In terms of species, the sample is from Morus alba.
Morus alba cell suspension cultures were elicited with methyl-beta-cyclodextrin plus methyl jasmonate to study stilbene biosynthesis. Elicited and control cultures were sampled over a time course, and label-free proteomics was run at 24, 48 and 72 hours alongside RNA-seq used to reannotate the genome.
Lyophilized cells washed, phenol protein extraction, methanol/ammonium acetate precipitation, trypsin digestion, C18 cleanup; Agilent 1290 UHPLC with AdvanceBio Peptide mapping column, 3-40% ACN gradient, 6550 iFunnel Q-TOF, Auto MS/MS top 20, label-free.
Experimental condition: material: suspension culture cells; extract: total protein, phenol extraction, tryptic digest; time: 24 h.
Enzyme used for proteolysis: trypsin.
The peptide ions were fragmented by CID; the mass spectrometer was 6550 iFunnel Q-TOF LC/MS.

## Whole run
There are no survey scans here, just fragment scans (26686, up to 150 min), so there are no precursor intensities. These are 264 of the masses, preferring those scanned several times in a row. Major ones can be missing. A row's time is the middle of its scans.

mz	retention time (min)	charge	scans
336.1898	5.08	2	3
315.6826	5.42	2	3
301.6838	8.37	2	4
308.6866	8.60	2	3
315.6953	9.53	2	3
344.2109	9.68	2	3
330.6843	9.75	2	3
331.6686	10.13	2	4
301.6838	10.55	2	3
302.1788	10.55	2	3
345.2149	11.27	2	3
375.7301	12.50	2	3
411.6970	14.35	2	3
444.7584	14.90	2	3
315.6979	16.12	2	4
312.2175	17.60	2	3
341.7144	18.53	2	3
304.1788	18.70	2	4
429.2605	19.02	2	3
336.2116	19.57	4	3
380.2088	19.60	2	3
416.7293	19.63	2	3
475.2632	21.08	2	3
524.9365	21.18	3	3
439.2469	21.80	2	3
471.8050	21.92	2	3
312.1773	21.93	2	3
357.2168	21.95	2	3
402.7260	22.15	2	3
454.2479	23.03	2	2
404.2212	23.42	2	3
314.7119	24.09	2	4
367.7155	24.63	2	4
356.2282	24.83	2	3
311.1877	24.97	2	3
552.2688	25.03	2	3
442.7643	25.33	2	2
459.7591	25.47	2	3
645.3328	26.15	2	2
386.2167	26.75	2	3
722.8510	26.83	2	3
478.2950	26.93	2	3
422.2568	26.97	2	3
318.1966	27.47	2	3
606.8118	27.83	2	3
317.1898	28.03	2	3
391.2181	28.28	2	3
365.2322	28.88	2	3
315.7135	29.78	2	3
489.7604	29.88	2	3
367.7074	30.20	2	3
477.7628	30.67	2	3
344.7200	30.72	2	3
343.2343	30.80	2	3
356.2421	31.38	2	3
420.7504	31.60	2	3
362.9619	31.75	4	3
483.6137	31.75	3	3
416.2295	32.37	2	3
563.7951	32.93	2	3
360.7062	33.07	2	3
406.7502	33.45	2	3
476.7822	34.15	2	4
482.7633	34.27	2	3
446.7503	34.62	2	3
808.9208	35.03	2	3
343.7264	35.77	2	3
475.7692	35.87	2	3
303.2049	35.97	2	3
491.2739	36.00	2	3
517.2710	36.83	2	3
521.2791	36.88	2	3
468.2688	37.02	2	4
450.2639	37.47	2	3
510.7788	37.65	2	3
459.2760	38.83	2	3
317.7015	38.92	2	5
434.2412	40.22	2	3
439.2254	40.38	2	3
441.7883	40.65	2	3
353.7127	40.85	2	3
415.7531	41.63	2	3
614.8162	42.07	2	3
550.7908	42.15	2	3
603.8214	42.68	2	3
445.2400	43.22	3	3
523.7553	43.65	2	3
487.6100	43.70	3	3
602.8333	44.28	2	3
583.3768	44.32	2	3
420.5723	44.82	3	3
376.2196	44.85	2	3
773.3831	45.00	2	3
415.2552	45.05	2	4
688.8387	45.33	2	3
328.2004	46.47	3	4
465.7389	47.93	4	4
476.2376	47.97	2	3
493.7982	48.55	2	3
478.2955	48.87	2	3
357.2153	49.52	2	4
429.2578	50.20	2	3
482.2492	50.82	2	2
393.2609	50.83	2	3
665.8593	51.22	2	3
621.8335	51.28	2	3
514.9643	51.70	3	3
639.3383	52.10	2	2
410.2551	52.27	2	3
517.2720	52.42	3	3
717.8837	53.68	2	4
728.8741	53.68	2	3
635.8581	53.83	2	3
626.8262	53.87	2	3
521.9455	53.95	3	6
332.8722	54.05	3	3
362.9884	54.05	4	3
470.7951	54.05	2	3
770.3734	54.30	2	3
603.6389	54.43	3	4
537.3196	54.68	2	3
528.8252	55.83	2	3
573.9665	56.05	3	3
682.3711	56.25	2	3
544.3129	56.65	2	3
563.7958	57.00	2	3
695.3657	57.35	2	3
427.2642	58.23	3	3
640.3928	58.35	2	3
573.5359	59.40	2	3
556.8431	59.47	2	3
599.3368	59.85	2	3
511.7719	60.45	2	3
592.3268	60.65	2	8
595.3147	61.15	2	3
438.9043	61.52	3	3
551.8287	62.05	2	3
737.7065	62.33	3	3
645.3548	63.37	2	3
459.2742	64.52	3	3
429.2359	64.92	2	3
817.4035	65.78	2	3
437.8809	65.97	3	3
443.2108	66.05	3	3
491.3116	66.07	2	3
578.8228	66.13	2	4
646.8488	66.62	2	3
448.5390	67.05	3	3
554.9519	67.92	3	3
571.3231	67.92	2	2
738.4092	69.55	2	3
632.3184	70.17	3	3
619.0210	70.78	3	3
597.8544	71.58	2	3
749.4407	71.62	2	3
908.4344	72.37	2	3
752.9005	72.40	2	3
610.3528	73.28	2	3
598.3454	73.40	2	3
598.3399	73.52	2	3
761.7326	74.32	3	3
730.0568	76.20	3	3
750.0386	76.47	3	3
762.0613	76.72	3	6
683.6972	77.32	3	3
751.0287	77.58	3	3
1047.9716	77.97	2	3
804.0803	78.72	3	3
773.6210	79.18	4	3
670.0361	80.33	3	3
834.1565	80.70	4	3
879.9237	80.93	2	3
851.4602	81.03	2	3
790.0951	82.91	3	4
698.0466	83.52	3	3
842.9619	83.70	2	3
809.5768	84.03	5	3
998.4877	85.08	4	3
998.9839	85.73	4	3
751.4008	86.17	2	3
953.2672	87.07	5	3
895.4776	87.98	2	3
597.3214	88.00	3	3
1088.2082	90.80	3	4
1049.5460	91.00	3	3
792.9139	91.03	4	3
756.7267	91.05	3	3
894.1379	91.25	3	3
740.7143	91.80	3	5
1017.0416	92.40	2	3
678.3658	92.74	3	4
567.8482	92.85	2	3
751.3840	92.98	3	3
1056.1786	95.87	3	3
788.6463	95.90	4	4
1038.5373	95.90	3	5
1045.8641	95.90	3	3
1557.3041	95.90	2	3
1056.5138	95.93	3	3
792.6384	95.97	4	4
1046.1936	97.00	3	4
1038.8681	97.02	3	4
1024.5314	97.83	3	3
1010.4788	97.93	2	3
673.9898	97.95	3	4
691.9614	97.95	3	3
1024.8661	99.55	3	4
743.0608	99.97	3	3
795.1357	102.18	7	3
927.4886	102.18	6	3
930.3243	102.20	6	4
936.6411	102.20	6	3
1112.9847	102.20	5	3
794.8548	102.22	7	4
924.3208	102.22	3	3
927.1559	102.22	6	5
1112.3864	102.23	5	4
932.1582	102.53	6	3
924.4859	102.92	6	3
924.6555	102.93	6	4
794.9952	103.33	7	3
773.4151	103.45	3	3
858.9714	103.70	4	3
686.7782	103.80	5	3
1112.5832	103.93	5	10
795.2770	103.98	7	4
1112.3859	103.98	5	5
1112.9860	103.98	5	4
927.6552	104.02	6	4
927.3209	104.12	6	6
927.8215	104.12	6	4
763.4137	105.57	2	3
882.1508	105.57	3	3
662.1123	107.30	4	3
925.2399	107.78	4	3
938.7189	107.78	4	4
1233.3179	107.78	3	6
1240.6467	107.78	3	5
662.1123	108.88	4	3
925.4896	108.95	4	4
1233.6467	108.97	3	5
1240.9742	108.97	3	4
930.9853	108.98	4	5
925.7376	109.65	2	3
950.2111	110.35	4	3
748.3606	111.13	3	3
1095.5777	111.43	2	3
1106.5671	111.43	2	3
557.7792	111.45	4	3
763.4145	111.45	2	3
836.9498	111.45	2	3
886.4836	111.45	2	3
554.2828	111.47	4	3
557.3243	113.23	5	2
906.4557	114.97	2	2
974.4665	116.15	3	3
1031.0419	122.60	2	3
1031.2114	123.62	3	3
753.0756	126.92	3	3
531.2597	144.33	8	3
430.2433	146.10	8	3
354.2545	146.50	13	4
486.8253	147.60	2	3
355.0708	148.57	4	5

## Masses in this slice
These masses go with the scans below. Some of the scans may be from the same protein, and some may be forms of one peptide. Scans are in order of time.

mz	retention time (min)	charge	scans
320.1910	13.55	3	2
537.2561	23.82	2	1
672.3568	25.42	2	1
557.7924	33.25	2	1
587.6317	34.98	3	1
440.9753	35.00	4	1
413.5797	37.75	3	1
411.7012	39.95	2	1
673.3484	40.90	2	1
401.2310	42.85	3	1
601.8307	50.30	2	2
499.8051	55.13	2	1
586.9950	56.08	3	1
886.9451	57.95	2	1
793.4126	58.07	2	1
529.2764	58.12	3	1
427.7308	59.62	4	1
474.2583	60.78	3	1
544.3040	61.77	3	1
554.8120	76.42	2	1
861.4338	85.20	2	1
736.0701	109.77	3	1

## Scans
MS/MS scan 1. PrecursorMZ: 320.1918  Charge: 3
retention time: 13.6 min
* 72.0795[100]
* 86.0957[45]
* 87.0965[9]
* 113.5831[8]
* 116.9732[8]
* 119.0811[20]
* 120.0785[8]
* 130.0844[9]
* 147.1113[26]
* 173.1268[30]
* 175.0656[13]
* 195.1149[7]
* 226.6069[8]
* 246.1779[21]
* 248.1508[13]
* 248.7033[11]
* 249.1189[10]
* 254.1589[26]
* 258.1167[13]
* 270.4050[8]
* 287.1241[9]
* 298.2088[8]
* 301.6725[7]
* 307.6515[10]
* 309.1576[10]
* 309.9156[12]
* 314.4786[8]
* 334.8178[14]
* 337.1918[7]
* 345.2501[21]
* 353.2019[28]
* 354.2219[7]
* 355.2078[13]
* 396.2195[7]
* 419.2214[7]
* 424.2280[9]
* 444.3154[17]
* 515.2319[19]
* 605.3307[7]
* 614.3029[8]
Peptide matches:
- RPTC(+57.02)VVVK, 90%
From: Bifunctional purine biosynthesis protein PurH (L484_015524, W9RJE8, Morus notabilis)
Explained peaks: {"72.08": "Imm-V", "130.08": "y1-NH3", "147.11": "y1", "173.13": "y3(2+)", "246.18": "y2", "249.12": "b4-H2O(2+)", "254.16": "b2", "258.12": "b4(2+)", "298.21": "int(VVV)", "307.65": "b5(2+)", "337.19": "b3-H2O", "345.25": "y3", "353.20": "y6(2+)", "355.21": "b3", "444.32": "y4", "515.23": "b4", "614.30": "b5"}

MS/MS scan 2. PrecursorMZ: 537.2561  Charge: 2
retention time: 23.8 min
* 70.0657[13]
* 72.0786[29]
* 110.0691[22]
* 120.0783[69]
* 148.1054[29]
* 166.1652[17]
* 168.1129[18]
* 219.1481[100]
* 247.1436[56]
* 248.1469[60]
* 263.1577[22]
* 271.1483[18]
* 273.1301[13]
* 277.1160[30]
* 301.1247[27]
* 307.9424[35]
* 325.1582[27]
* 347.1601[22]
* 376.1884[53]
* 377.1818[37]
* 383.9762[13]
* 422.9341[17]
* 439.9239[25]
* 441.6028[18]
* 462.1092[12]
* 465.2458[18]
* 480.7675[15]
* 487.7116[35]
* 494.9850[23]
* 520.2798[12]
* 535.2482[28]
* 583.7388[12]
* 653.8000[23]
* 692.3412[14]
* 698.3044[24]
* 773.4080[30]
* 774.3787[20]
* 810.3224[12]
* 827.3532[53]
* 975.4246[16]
Peptide matches:
- VFEYEGSSR, 90%
From: monodehydroascorbate reductase (NADH) (L484_024220, W9QH91, Morus notabilis)
Explained peaks: {"72.08": "Imm-V", "120.08": "Imm-F", "219.15": "a2", "247.14": "b2", "277.12": "int(FE)", "376.19": "b3", "487.71": "y8(2+)", "535.25": "y5", "698.30": "y6", "810.32": "y7-NH3", "827.35": "y7"}

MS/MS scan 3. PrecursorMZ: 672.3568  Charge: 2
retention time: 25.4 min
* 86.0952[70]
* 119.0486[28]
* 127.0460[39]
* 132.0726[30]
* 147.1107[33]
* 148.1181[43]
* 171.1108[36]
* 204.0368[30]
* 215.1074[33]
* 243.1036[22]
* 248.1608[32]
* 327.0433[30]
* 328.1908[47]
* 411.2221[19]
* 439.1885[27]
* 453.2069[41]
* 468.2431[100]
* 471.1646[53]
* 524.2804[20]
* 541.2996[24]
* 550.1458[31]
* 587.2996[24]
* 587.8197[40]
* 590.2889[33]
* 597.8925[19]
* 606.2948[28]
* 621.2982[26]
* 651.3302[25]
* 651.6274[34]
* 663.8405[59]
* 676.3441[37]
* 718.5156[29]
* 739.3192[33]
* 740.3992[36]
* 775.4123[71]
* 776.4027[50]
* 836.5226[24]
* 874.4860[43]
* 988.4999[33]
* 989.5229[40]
Peptide matches:
- LGGGANVVAHGYTK, 99%
From: Putative aquaporin PIP1-4 (L484_024265, W9QHC5, Morus notabilis)
Explained peaks: {"86.10": "Imm-L/I", "147.11": "y1", "171.11": "b2", "248.16": "y2", "411.22": "y3", "453.21": "b6-NH3", "468.24": "y4", "587.30": "y12(2+)", "590.29": "b13-H2O(2+)", "663.84": "precursor-NH3(2+)", "676.34": "y6", "775.41": "y7", "874.49": "y8"}

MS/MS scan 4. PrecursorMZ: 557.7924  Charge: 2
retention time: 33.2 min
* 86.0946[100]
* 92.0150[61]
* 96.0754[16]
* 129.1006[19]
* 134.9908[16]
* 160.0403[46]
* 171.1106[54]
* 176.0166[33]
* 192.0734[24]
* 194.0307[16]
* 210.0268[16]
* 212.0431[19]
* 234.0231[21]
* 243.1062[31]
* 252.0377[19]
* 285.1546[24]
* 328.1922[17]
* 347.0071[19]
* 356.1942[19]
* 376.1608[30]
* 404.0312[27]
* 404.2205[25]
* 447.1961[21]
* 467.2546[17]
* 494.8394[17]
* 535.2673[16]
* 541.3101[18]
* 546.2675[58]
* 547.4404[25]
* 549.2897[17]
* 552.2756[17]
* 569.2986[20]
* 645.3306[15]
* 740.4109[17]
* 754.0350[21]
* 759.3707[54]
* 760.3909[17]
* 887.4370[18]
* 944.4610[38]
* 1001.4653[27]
Peptide matches:
- LGGGANVVAHGY, 90%
From: Putative aquaporin PIP1-4 (L484_024265, W9QHC5, Morus notabilis)
Explained peaks: {"86.09": "Imm-L/I", "171.11": "b2", "243.11": "int(GAN)", "285.15": "b4", "356.19": "b5", "376.16": "y3", "447.20": "y4", "467.25": "b11(2+)", "541.31": "a7", "546.27": "y5", "552.28": "b7-NH3", "569.30": "b7", "645.33": "y6", "759.37": "y7", "887.44": "y9", "944.46": "y10", "1001.47": "y11"}

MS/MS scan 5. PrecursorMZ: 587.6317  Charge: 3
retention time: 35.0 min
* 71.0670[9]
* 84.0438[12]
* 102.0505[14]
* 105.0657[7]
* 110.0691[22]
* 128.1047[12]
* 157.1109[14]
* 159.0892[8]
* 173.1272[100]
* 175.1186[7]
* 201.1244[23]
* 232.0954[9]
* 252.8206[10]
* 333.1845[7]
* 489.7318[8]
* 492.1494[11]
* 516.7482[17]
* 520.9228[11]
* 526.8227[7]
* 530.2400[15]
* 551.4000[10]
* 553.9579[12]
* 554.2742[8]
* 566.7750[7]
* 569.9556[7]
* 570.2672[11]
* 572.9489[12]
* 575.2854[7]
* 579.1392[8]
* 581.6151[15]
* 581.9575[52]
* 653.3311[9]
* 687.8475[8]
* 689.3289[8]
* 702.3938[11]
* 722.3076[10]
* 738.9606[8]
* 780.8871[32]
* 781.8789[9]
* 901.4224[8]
Peptide matches:
- TVGEAHETPHSLVPMR, 90%
From: Putative 12-oxophytodienoate reductase 11 (L484_014299, W9S0R4, Morus notabilis)
Explained peaks: {"84.04": "Imm-E-H2O", "110.07": "Imm-H", "173.13": "a2", "175.12": "y1", "201.12": "b2", "520.92": "y14(3+)", "530.24": "b10(2+)", "575.29": "y10-NH3(2+)", "581.62": "precursor-H2O(3+)", "581.96": "precursor-NH3(3+)", "687.85": "y12(2+)", "702.39": "y6", "780.89": "y14(2+)"}

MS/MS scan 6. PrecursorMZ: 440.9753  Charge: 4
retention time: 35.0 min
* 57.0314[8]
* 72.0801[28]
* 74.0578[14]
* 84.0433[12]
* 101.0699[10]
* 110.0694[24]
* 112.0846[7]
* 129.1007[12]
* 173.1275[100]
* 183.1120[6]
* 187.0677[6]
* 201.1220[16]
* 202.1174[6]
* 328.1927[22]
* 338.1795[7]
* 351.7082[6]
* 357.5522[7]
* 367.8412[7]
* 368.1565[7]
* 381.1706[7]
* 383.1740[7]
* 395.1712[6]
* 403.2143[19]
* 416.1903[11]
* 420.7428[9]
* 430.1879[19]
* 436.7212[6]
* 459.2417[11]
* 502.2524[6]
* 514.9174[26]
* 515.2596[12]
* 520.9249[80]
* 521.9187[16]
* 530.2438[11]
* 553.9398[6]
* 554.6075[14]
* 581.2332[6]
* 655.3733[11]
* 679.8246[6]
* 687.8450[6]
The same neutral mass as scan 5, in a different charge state and at about the same time. The peaks in common include that scan's b2, b10(2+), y12(2+) and y14(3+).
Peptide matches:
- TVGEAHETPHSLVPMR, 90%
From: Putative 12-oxophytodienoate reductase 11 (L484_014299, W9S0R4, Morus notabilis)
Explained peaks: {"72.08": "Imm-V", "84.04": "Imm-E-H2O", "110.07": "Imm-H", "173.13": "a2", "183.11": "b2-H2O", "201.12": "b2", "338.18": "int(HSL)", "351.71": "y6(2+)", "368.16": "int(HET)", "403.21": "y3", "436.72": "precursor-NH3(4+)", "520.92": "y14(3+)", "530.24": "b10(2+)", "553.94": "y15(3+)", "687.85": "y12(2+)"}

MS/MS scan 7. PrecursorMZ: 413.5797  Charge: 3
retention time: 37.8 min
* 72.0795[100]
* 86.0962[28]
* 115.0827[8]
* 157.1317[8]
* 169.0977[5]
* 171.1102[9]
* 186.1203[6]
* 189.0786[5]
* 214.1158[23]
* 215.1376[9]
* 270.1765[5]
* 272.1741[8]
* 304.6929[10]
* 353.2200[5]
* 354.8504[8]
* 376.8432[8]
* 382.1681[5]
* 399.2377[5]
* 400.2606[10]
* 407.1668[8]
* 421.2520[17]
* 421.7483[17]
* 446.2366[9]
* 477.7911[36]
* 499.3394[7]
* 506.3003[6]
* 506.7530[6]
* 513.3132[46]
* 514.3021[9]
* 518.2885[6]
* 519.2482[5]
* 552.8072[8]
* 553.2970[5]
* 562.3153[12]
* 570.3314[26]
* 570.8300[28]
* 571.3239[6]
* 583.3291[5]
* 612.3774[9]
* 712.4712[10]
Peptide matches:
- VNALENVVKPR, 99%
From: V-type proton ATPase subunit D (L484_000107, W9SN12, Morus notabilis)
Explained peaks: {"72.08": "Imm-V", "86.10": "Imm-L/I", "186.12": "a2", "214.12": "b2", "272.17": "y2", "400.26": "y3", "421.25": "y7(2+)", "477.79": "y8(2+)", "499.34": "y4", "513.31": "y9(2+)", "570.33": "y10(2+)", "570.83": "y10(2+)+i"}

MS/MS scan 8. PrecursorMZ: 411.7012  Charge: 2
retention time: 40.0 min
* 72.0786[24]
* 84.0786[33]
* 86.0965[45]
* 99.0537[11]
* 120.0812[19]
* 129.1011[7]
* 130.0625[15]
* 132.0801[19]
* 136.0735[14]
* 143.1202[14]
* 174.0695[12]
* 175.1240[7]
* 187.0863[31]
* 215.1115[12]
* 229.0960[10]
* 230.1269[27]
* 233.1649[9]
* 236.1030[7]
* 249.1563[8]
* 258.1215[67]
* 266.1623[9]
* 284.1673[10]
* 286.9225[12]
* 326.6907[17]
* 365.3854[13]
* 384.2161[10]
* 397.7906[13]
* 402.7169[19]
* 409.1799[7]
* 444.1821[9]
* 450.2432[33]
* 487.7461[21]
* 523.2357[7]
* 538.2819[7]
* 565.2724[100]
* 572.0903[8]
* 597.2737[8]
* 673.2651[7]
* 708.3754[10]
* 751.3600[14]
Peptide matches:
- AWDAFGR, 95%
From: 3-oxoacyl-[acyl-carrier-protein] reductase FabG (L484_014679, W9SM73, Morus notabilis)
Explained peaks: {"120.08": "Imm-F", "215.11": "y2-NH3", "230.13": "a2", "258.12": "b2", "444.18": "b4", "450.24": "y4", "565.27": "y5", "751.36": "y6"}

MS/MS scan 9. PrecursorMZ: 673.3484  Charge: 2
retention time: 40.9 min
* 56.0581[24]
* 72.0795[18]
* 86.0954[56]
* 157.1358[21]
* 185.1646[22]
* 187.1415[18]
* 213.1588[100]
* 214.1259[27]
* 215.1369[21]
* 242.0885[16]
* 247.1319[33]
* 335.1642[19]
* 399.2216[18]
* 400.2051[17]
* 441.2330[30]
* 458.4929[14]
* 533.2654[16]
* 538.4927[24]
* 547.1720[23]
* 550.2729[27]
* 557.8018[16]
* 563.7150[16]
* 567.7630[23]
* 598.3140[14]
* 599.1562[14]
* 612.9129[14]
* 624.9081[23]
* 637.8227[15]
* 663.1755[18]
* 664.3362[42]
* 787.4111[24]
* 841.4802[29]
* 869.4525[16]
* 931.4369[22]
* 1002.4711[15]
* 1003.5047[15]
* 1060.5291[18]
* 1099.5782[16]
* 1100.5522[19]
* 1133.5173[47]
Peptide matches:
- VLMATNRPDTLD, 30%
From: 26S protease regulatory subunit 7 (L484_017980, W9R261, Morus notabilis), if the peptide is right
Explained peaks: {"72.08": "Imm-V", "86.10": "Imm-L/I", "185.16": "a2", "187.14": "int(TL-CO)", "213.16": "b2", "215.14": "int(TL)", "247.13": "y2", "550.27": "b10(2+)", "598.31": "b11-NH3(2+)", "664.34": "precursor-H2O(2+)", "931.44": "y8", "1002.47": "y9", "1099.58": "b10", "1133.52": "y10"}

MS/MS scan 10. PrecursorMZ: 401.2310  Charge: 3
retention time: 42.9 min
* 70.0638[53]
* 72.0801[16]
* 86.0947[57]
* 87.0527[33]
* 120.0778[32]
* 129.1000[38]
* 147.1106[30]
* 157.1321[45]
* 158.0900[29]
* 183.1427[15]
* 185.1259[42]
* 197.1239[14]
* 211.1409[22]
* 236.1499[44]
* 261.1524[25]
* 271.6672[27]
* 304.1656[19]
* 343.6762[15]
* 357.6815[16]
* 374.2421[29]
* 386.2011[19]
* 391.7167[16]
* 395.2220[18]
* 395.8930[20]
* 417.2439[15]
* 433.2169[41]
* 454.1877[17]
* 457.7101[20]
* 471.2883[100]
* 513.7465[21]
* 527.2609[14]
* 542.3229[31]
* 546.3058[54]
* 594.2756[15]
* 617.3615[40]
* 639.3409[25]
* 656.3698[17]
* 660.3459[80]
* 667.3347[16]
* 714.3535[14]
Peptide matches:
- RFELNAPLNK, 99%
From: Putative 12-oxophytodienoate reductase 11 (L484_014299, W9S0R4, Morus notabilis)
Explained peaks: {"70.06": "Imm-P", "86.09": "Imm-L/I", "129.10": "y1-H2O", "147.11": "y1", "211.14": "int(PL)", "236.15": "y4(2+)", "261.15": "y2", "271.67": "y5(2+)", "357.68": "b6-NH3(2+)", "374.24": "y3", "395.22": "precursor-H2O(3+)", "433.22": "b3", "471.29": "y4", "542.32": "y5", "546.31": "b4", "639.34": "y6-NH3", "656.37": "y6", "660.35": "b5", "714.35": "b6-NH3"}

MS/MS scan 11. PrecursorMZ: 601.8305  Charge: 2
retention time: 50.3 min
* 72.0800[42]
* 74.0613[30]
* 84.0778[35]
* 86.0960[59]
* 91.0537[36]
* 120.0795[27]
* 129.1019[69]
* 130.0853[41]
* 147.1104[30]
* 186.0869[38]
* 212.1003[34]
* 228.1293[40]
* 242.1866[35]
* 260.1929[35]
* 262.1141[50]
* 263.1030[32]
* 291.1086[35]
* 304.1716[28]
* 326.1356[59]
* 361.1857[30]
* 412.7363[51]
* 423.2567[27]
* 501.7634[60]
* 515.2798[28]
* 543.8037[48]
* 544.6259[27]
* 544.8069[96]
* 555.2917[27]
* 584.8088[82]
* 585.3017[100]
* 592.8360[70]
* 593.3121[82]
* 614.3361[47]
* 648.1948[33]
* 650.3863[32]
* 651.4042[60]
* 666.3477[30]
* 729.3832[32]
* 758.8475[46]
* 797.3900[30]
Peptide matches:
- NPNNLNLYLK, 99%
From: Heat shock protein STI (L484_019004, W9R4M6, Morus notabilis)
Explained peaks: {"86.10": "Imm-L/I", "129.10": "y1-H2O", "130.09": "y1-NH3", "147.11": "y1", "212.10": "b2", "260.19": "y2", "423.26": "y3", "544.81": "y9(2+)", "592.84": "precursor-H2O(2+)", "593.31": "precursor-NH3(2+)", "650.39": "y5", "666.35": "int(PNNLNL)"}

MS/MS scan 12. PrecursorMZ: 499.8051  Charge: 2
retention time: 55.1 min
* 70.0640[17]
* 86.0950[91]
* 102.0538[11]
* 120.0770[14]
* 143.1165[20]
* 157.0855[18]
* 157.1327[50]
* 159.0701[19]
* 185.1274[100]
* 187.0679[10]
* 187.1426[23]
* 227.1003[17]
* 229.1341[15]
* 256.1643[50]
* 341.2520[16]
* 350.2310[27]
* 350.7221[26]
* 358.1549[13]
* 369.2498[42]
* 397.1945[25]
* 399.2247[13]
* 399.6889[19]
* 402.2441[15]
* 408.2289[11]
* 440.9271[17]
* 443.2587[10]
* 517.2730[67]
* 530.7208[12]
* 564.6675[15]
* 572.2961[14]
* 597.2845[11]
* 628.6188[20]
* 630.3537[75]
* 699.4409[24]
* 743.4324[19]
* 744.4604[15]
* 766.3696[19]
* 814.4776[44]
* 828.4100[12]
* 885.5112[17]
Peptide matches:
- LAALIDINR, 99%
From: Bifunctional inhibitor/plant lipid transfer protein/seed storage helical domain-containing protein (L484_023388, W9S5I4, Morus notabilis)
Explained peaks: {"86.10": "Imm-L/I", "157.13": "a2", "185.13": "b2", "256.16": "b3", "341.25": "a4", "369.25": "b4", "399.22": "y7-NH3(2+)", "402.24": "y3", "443.26": "y8(2+)", "517.27": "y4", "630.35": "y5", "743.43": "y6", "814.48": "y7", "885.51": "y8"}

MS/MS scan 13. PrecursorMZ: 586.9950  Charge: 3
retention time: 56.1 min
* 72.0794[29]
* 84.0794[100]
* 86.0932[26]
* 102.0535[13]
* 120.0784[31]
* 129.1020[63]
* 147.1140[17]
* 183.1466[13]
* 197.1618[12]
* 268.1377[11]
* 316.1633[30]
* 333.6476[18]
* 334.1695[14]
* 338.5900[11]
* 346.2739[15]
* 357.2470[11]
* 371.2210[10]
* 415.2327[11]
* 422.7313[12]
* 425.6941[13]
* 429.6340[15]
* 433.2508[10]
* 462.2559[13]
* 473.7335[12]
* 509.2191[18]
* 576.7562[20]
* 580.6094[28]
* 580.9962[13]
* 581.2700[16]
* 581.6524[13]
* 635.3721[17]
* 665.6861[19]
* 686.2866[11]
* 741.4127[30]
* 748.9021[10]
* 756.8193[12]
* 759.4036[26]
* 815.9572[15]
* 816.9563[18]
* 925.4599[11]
Peptide matches:
- KIDAARPIGEVFESVK, 90%
From: UMP-CMP kinase (L484_023892, W9RFW9, Morus notabilis)
Explained peaks: {"72.08": "Imm-V", "84.08": "Imm-K-NH3", "102.05": "Imm-E", "120.08": "Imm-F", "129.10": "y1-H2O", "147.11": "y1", "462.26": "y4", "581.00": "precursor-H2O(3+)", "748.90": "b14-NH3(2+)", "759.40": "y14(2+)", "815.96": "y15(2+)"}

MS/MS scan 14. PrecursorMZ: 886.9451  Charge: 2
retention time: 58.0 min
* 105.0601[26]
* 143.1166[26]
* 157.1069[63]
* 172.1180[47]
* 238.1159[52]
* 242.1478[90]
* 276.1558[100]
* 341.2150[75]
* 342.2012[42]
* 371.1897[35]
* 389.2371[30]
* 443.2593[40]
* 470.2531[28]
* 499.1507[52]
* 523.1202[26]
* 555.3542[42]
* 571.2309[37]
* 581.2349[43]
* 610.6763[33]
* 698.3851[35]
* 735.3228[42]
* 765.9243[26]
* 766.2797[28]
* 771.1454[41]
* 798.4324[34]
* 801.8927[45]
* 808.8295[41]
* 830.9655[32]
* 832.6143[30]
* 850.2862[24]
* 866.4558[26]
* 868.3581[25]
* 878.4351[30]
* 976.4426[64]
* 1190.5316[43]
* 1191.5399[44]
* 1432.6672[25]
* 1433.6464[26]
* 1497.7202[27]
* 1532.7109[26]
Peptide matches:
- AVAVELDVC(+57.02)GDGPTIEK, 99%
From: 3-oxoacyl-[acyl-carrier-protein] reductase FabG (L484_014679, W9SM73, Morus notabilis)
Explained peaks: {"143.12": "a2", "242.15": "b3", "276.16": "y2", "341.22": "b4", "342.20": "int(VEL)", "389.24": "y3", "470.25": "b5", "698.39": "b7", "801.89": "y15(2+)", "878.44": "precursor-NH3(2+)", "976.44": "y9", "1190.53": "y11", "1191.54": "y11+i", "1432.67": "y13", "1497.72": "b15"}

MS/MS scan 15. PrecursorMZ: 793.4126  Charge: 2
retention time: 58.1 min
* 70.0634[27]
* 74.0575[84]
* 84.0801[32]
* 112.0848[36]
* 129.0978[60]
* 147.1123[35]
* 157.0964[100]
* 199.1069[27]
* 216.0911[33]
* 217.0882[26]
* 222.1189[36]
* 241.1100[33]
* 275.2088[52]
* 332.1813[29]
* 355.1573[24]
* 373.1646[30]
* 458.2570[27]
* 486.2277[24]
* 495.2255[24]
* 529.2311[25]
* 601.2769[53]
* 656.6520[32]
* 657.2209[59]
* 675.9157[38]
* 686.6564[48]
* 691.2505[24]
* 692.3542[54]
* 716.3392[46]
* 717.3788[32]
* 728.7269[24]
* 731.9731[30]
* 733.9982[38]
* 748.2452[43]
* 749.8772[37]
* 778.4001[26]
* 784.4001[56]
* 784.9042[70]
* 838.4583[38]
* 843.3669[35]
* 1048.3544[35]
Peptide matches:
- SPTSLDFETSVFKK, 90%
From: Acetohydroxy-acid reductoisomerase (L484_004803, W9R9X3, Morus notabilis)
Explained peaks: {"70.06": "Imm-P", "84.08": "Imm-K-NH3", "147.11": "y1", "157.10": "a2", "275.21": "y2", "355.16": "b4-H2O", "373.16": "b4", "601.28": "b6", "692.35": "y12-H2O(2+)", "749.88": "y13(2+)", "784.40": "precursor-H2O(2+)", "784.90": "precursor-NH3(2+)", "838.46": "y7"}

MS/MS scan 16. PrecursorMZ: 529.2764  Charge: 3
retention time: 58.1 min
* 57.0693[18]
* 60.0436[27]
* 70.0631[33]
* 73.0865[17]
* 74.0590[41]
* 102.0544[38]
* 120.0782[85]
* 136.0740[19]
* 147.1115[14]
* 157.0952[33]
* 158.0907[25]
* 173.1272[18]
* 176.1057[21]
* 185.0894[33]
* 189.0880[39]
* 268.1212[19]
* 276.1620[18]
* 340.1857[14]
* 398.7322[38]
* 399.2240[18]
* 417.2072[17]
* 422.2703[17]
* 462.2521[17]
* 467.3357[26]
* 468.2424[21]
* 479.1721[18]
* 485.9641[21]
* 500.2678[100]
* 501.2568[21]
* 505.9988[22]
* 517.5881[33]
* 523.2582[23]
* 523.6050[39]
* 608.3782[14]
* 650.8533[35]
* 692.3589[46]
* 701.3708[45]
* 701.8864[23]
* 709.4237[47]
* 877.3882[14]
Peptide matches:
- SPTSLDFETSVFKK, 90%
From: Acetohydroxy-acid reductoisomerase (L484_004803, W9R9X3, Morus notabilis)
Explained peaks: {"60.04": "a1", "70.06": "Imm-P", "74.06": "y1(2+)", "102.05": "Imm-E", "120.08": "Imm-F", "147.11": "y1", "157.10": "a2", "185.09": "b2", "399.22": "int(PTSL)", "422.27": "y3", "468.24": "b5-H2O", "523.26": "precursor-H2O(3+)", "523.61": "precursor-NH3(3+)", "608.38": "y5", "650.85": "y11(2+)", "692.36": "y12-H2O(2+)", "701.37": "y12(2+)", "709.42": "y6", "877.39": "b8"}

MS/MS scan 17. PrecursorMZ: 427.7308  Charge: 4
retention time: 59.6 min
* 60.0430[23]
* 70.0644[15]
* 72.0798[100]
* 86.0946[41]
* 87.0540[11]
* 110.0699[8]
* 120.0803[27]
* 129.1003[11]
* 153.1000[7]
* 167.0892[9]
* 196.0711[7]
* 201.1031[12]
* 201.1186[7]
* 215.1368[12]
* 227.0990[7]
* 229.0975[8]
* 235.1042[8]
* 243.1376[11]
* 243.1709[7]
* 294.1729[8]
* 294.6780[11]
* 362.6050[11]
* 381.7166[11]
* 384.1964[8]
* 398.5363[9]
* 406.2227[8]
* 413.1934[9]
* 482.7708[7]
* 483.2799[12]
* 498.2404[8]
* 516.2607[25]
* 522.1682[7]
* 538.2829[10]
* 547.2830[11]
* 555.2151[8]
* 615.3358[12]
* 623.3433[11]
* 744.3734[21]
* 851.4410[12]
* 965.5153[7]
Peptide matches:
- MREVVELPMLHPEK, 90%
From: 26S protease regulatory subunit 7 (L484_017980, W9R261, Morus notabilis)
Explained peaks: {"70.06": "Imm-P", "72.08": "Imm-V", "86.09": "Imm-L/I", "110.07": "Imm-H", "482.77": "y8(2+)", "498.24": "b4-H2O", "516.26": "b4", "538.28": "y9-H2O(2+)", "547.28": "y9(2+)", "615.34": "b5", "623.34": "y5", "744.37": "b6", "851.44": "y7"}

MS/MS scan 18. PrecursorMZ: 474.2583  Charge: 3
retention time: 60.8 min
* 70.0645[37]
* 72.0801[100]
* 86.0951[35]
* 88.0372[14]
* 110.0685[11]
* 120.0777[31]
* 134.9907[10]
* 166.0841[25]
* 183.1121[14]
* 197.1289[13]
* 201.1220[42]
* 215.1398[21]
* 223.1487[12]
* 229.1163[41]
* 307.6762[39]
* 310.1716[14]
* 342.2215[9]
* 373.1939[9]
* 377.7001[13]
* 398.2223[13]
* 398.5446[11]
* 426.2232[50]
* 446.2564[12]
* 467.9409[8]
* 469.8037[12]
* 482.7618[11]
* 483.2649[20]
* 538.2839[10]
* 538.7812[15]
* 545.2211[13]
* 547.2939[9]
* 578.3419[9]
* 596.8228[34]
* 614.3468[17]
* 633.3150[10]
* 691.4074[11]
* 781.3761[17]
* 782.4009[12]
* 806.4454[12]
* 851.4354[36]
Compared with scan 17, this peptide measures about 287.14 Da lighter. Shared peaks include scan 17's y7, y8(2+) and y9(2+). Shifted by that mass: scan 17's b4 to 229.12 (b2 here).
Peptide matches:
- EVVELPMLHPEK, 90%
From: 26S protease regulatory subunit 7 (L484_017980, W9R261, Morus notabilis)
Explained peaks: {"70.06": "Imm-P", "72.08": "Imm-V", "86.10": "Imm-L/I", "110.07": "Imm-H", "201.12": "a2", "229.12": "b2", "310.17": "b3-H2O", "377.70": "y6(2+)", "426.22": "y7(2+)", "482.76": "y8(2+)", "538.28": "y9-H2O(2+)", "538.78": "y9-NH3(2+)", "547.29": "y9(2+)", "596.82": "y10(2+)", "851.44": "y7"}

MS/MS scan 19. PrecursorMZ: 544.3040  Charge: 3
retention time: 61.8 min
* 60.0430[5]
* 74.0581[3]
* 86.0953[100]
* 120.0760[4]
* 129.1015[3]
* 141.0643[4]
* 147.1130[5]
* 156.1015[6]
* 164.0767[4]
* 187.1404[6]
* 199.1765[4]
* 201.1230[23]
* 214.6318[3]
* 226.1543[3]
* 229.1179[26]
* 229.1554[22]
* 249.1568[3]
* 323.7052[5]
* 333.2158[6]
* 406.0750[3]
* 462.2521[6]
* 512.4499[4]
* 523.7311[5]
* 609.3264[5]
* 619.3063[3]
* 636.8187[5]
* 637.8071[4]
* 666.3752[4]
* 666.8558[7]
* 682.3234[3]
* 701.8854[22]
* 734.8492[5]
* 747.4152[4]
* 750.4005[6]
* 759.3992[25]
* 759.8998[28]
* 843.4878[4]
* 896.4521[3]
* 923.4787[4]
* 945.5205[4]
Relative to scan 13, this peptide measures about 128.07 Da lighter. Recurring here: that scan's y1, y4 and y14(2+).
Peptide matches:
- IDAARPIGEVFESVK, 90%
From: UMP-CMP kinase (L484_023892, W9RFW9, Morus notabilis)
Explained peaks: {"60.04": "Imm-S", "86.10": "Imm-L/I", "129.10": "y1-H2O", "147.11": "y1", "201.12": "a2", "229.12": "b2", "229.16": "y2-NH3", "333.22": "y3", "462.25": "y4", "609.33": "y5", "666.38": "y12(2+)", "701.89": "y13(2+)", "750.40": "y14-H2O(2+)", "759.40": "y14(2+)", "759.90": "y14(2+)+i", "923.48": "b9"}

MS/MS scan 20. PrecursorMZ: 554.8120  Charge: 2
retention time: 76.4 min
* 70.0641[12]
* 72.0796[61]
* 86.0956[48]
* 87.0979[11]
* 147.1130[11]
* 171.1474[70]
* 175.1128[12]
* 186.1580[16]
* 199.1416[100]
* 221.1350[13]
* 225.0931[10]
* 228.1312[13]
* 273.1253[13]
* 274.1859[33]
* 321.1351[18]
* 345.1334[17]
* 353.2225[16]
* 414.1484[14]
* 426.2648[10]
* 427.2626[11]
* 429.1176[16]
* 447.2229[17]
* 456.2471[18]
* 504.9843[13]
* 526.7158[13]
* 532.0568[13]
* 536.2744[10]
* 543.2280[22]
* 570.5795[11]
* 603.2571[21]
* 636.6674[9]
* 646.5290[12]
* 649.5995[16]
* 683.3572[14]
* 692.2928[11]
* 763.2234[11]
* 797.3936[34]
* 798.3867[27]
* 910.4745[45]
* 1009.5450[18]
Peptide matches:
- VVINFFDVR, 99%
From: Eukaryotic translation initiation factor 3 subunit B (L484_007145, W9S9Y5, Morus notabilis)
Explained peaks: {"72.08": "Imm-V", "86.10": "Imm-L/I", "87.10": "Imm-L/I+i", "171.15": "a2", "199.14": "b2", "228.13": "int(IN)", "274.19": "y2", "426.26": "b4", "447.22": "y7-NH3(2+)", "536.27": "y4", "683.36": "y5", "797.39": "y6", "910.47": "y7", "1009.55": "y8"}

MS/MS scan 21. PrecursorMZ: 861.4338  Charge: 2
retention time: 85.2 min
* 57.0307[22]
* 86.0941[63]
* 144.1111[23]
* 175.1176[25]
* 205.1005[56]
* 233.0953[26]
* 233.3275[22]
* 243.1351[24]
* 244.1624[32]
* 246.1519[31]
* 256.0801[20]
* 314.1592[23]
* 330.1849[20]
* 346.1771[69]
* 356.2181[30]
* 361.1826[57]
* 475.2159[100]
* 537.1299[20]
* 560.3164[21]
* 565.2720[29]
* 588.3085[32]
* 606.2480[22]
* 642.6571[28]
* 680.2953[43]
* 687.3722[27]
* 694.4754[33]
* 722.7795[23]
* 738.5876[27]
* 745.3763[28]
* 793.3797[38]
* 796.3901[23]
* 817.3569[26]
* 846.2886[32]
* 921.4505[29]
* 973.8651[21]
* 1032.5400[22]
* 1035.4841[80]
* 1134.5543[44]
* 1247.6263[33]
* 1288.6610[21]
Peptide matches:
- TMLEIVNQLDGFDAR, 99%
From: 26S protease regulatory subunit 7 (L484_017980, W9R261, Morus notabilis)
Explained peaks: {"86.09": "Imm-L/I", "175.12": "y1", "205.10": "a2", "233.10": "b2", "243.14": "int(LE)", "246.15": "y2", "346.18": "b3", "356.22": "int(LEI)", "361.18": "y3", "475.22": "b4", "565.27": "y5", "588.31": "b5", "680.30": "y6", "687.37": "b6", "745.38": "y13(2+)", "793.38": "y7", "921.45": "y8", "1035.48": "y9", "1134.55": "y10", "1247.63": "y11"}

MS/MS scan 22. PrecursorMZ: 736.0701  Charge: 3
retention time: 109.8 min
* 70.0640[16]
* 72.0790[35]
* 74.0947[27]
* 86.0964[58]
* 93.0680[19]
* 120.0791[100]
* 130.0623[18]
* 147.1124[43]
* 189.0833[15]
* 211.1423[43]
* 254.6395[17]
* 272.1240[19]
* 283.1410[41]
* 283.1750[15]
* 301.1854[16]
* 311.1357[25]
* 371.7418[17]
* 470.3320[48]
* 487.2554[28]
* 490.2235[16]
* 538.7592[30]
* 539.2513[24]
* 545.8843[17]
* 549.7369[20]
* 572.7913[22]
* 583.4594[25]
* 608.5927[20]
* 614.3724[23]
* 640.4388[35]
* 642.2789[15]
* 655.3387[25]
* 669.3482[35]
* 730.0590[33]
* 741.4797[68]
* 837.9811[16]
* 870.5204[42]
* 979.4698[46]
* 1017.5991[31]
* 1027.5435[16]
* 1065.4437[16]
Peptide matches:
- FYFGDHVLPLFETGIPLLK, 99%
From: ribose-phosphate diphosphokinase (L484_014166, W9R9E0, Morus notabilis)
Explained peaks: {"70.06": "Imm-P", "72.08": "Imm-V", "86.10": "Imm-L/I", "120.08": "Imm-F", "147.11": "y1", "211.14": "int(LP)", "283.14": "a2", "311.14": "b2", "470.33": "y4", "487.26": "int(PLFE)", "538.76": "b9(2+)", "614.37": "y11(2+)", "640.44": "y6", "730.06": "precursor-H2O(3+)", "741.48": "y7", "837.98": "y15-NH3(2+)", "870.52": "y8", "979.47": "b8", "1017.60": "y9"}

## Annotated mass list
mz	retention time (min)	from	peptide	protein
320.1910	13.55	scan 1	RPTC(+57.02)VVVK	Bifunctional purine biosynthesis protein PurH (W9RJE8)
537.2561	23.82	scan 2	VFEYEGSSR	monodehydroascorbate reductase (NADH) (W9QH91)
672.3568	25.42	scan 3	LGGGANVVAHGYTK	Putative aquaporin PIP1-4 (W9QHC5)
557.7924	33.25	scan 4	LGGGANVVAHGY	Putative aquaporin PIP1-4 (W9QHC5)
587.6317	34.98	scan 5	TVGEAHETPHSLVPMR	Putative 12-oxophytodienoate reductase 11 (W9S0R4)
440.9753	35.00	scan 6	TVGEAHETPHSLVPMR	Putative 12-oxophytodienoate reductase 11 (W9S0R4)
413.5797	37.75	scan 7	VNALENVVKPR	V-type proton ATPase subunit D (W9SN12)
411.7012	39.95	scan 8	AWDAFGR	3-oxoacyl-[acyl-carrier-protein] reductase FabG (W9SM73)
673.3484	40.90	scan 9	VLMATNRPDTLD (only a guess)	26S protease regulatory subunit 7 (W9R261), if the peptide is right
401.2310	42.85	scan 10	RFELNAPLNK	Putative 12-oxophytodienoate reductase 11 (W9S0R4)
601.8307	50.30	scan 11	NPNNLNLYLK	Heat shock protein STI (W9R4M6)
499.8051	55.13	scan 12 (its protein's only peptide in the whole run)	LAALIDINR	Bifunctional inhibitor/plant lipid transfer protein/seed storage helical domain-containing protein (W9S5I4) (rests on one peptide)
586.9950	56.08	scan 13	KIDAARPIGEVFESVK	UMP-CMP kinase (W9RFW9)
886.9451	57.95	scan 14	AVAVELDVC(+57.02)GDGPTIEK	3-oxoacyl-[acyl-carrier-protein] reductase FabG (W9SM73)
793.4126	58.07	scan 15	SPTSLDFETSVFKK	Acetohydroxy-acid reductoisomerase (W9R9X3)
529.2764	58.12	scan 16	SPTSLDFETSVFKK	Acetohydroxy-acid reductoisomerase (W9R9X3)
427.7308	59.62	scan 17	MREVVELPMLHPEK	26S protease regulatory subunit 7 (W9R261)
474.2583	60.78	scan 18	EVVELPMLHPEK	26S protease regulatory subunit 7 (W9R261)
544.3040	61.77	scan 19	IDAARPIGEVFESVK	UMP-CMP kinase (W9RFW9)
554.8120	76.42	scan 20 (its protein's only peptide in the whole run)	VVINFFDVR	Eukaryotic translation initiation factor 3 subunit B (W9S9Y5) (rests on one peptide)
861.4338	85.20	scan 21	TMLEIVNQLDGFDAR	26S protease regulatory subunit 7 (W9R261)
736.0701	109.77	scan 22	FYFGDHVLPLFETGIPLLK	ribose-phosphate diphosphokinase (W9R9E0)

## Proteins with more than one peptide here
- Scans 3 and 4: 2 peptides of Putative aquaporin PIP1-4 (L484_024265, W9QHC5, Morus notabilis). These scans cover residues 162-175 of its 287 residues.
- Scans 5, 6 and 10: 2 peptides of Putative 12-oxophytodienoate reductase 11 (L484_014299, W9S0R4, Morus notabilis). These scans cover residues 278-293 and 338-347 of its 372 residues.
- Scans 8 and 14: 2 peptides of 3-oxoacyl-[acyl-carrier-protein] reductase FabG (L484_014679, W9SM73, Morus notabilis). These scans cover residues 91-107 and 112-118 of its 488 residues.
- Scans 13 and 19: 2 peptides of UMP-CMP kinase (L484_023892, W9RFW9, Morus notabilis). These scans cover residues 182-197 of its 234 residues.
- Scans 17, 18 and 21: 3 peptides of 26S protease regulatory subunit 7 (L484_017980, W9R261, Morus notabilis). These scans cover residues 180-193 and 291-305 of its 426 residues. Scan 9 may belong here too.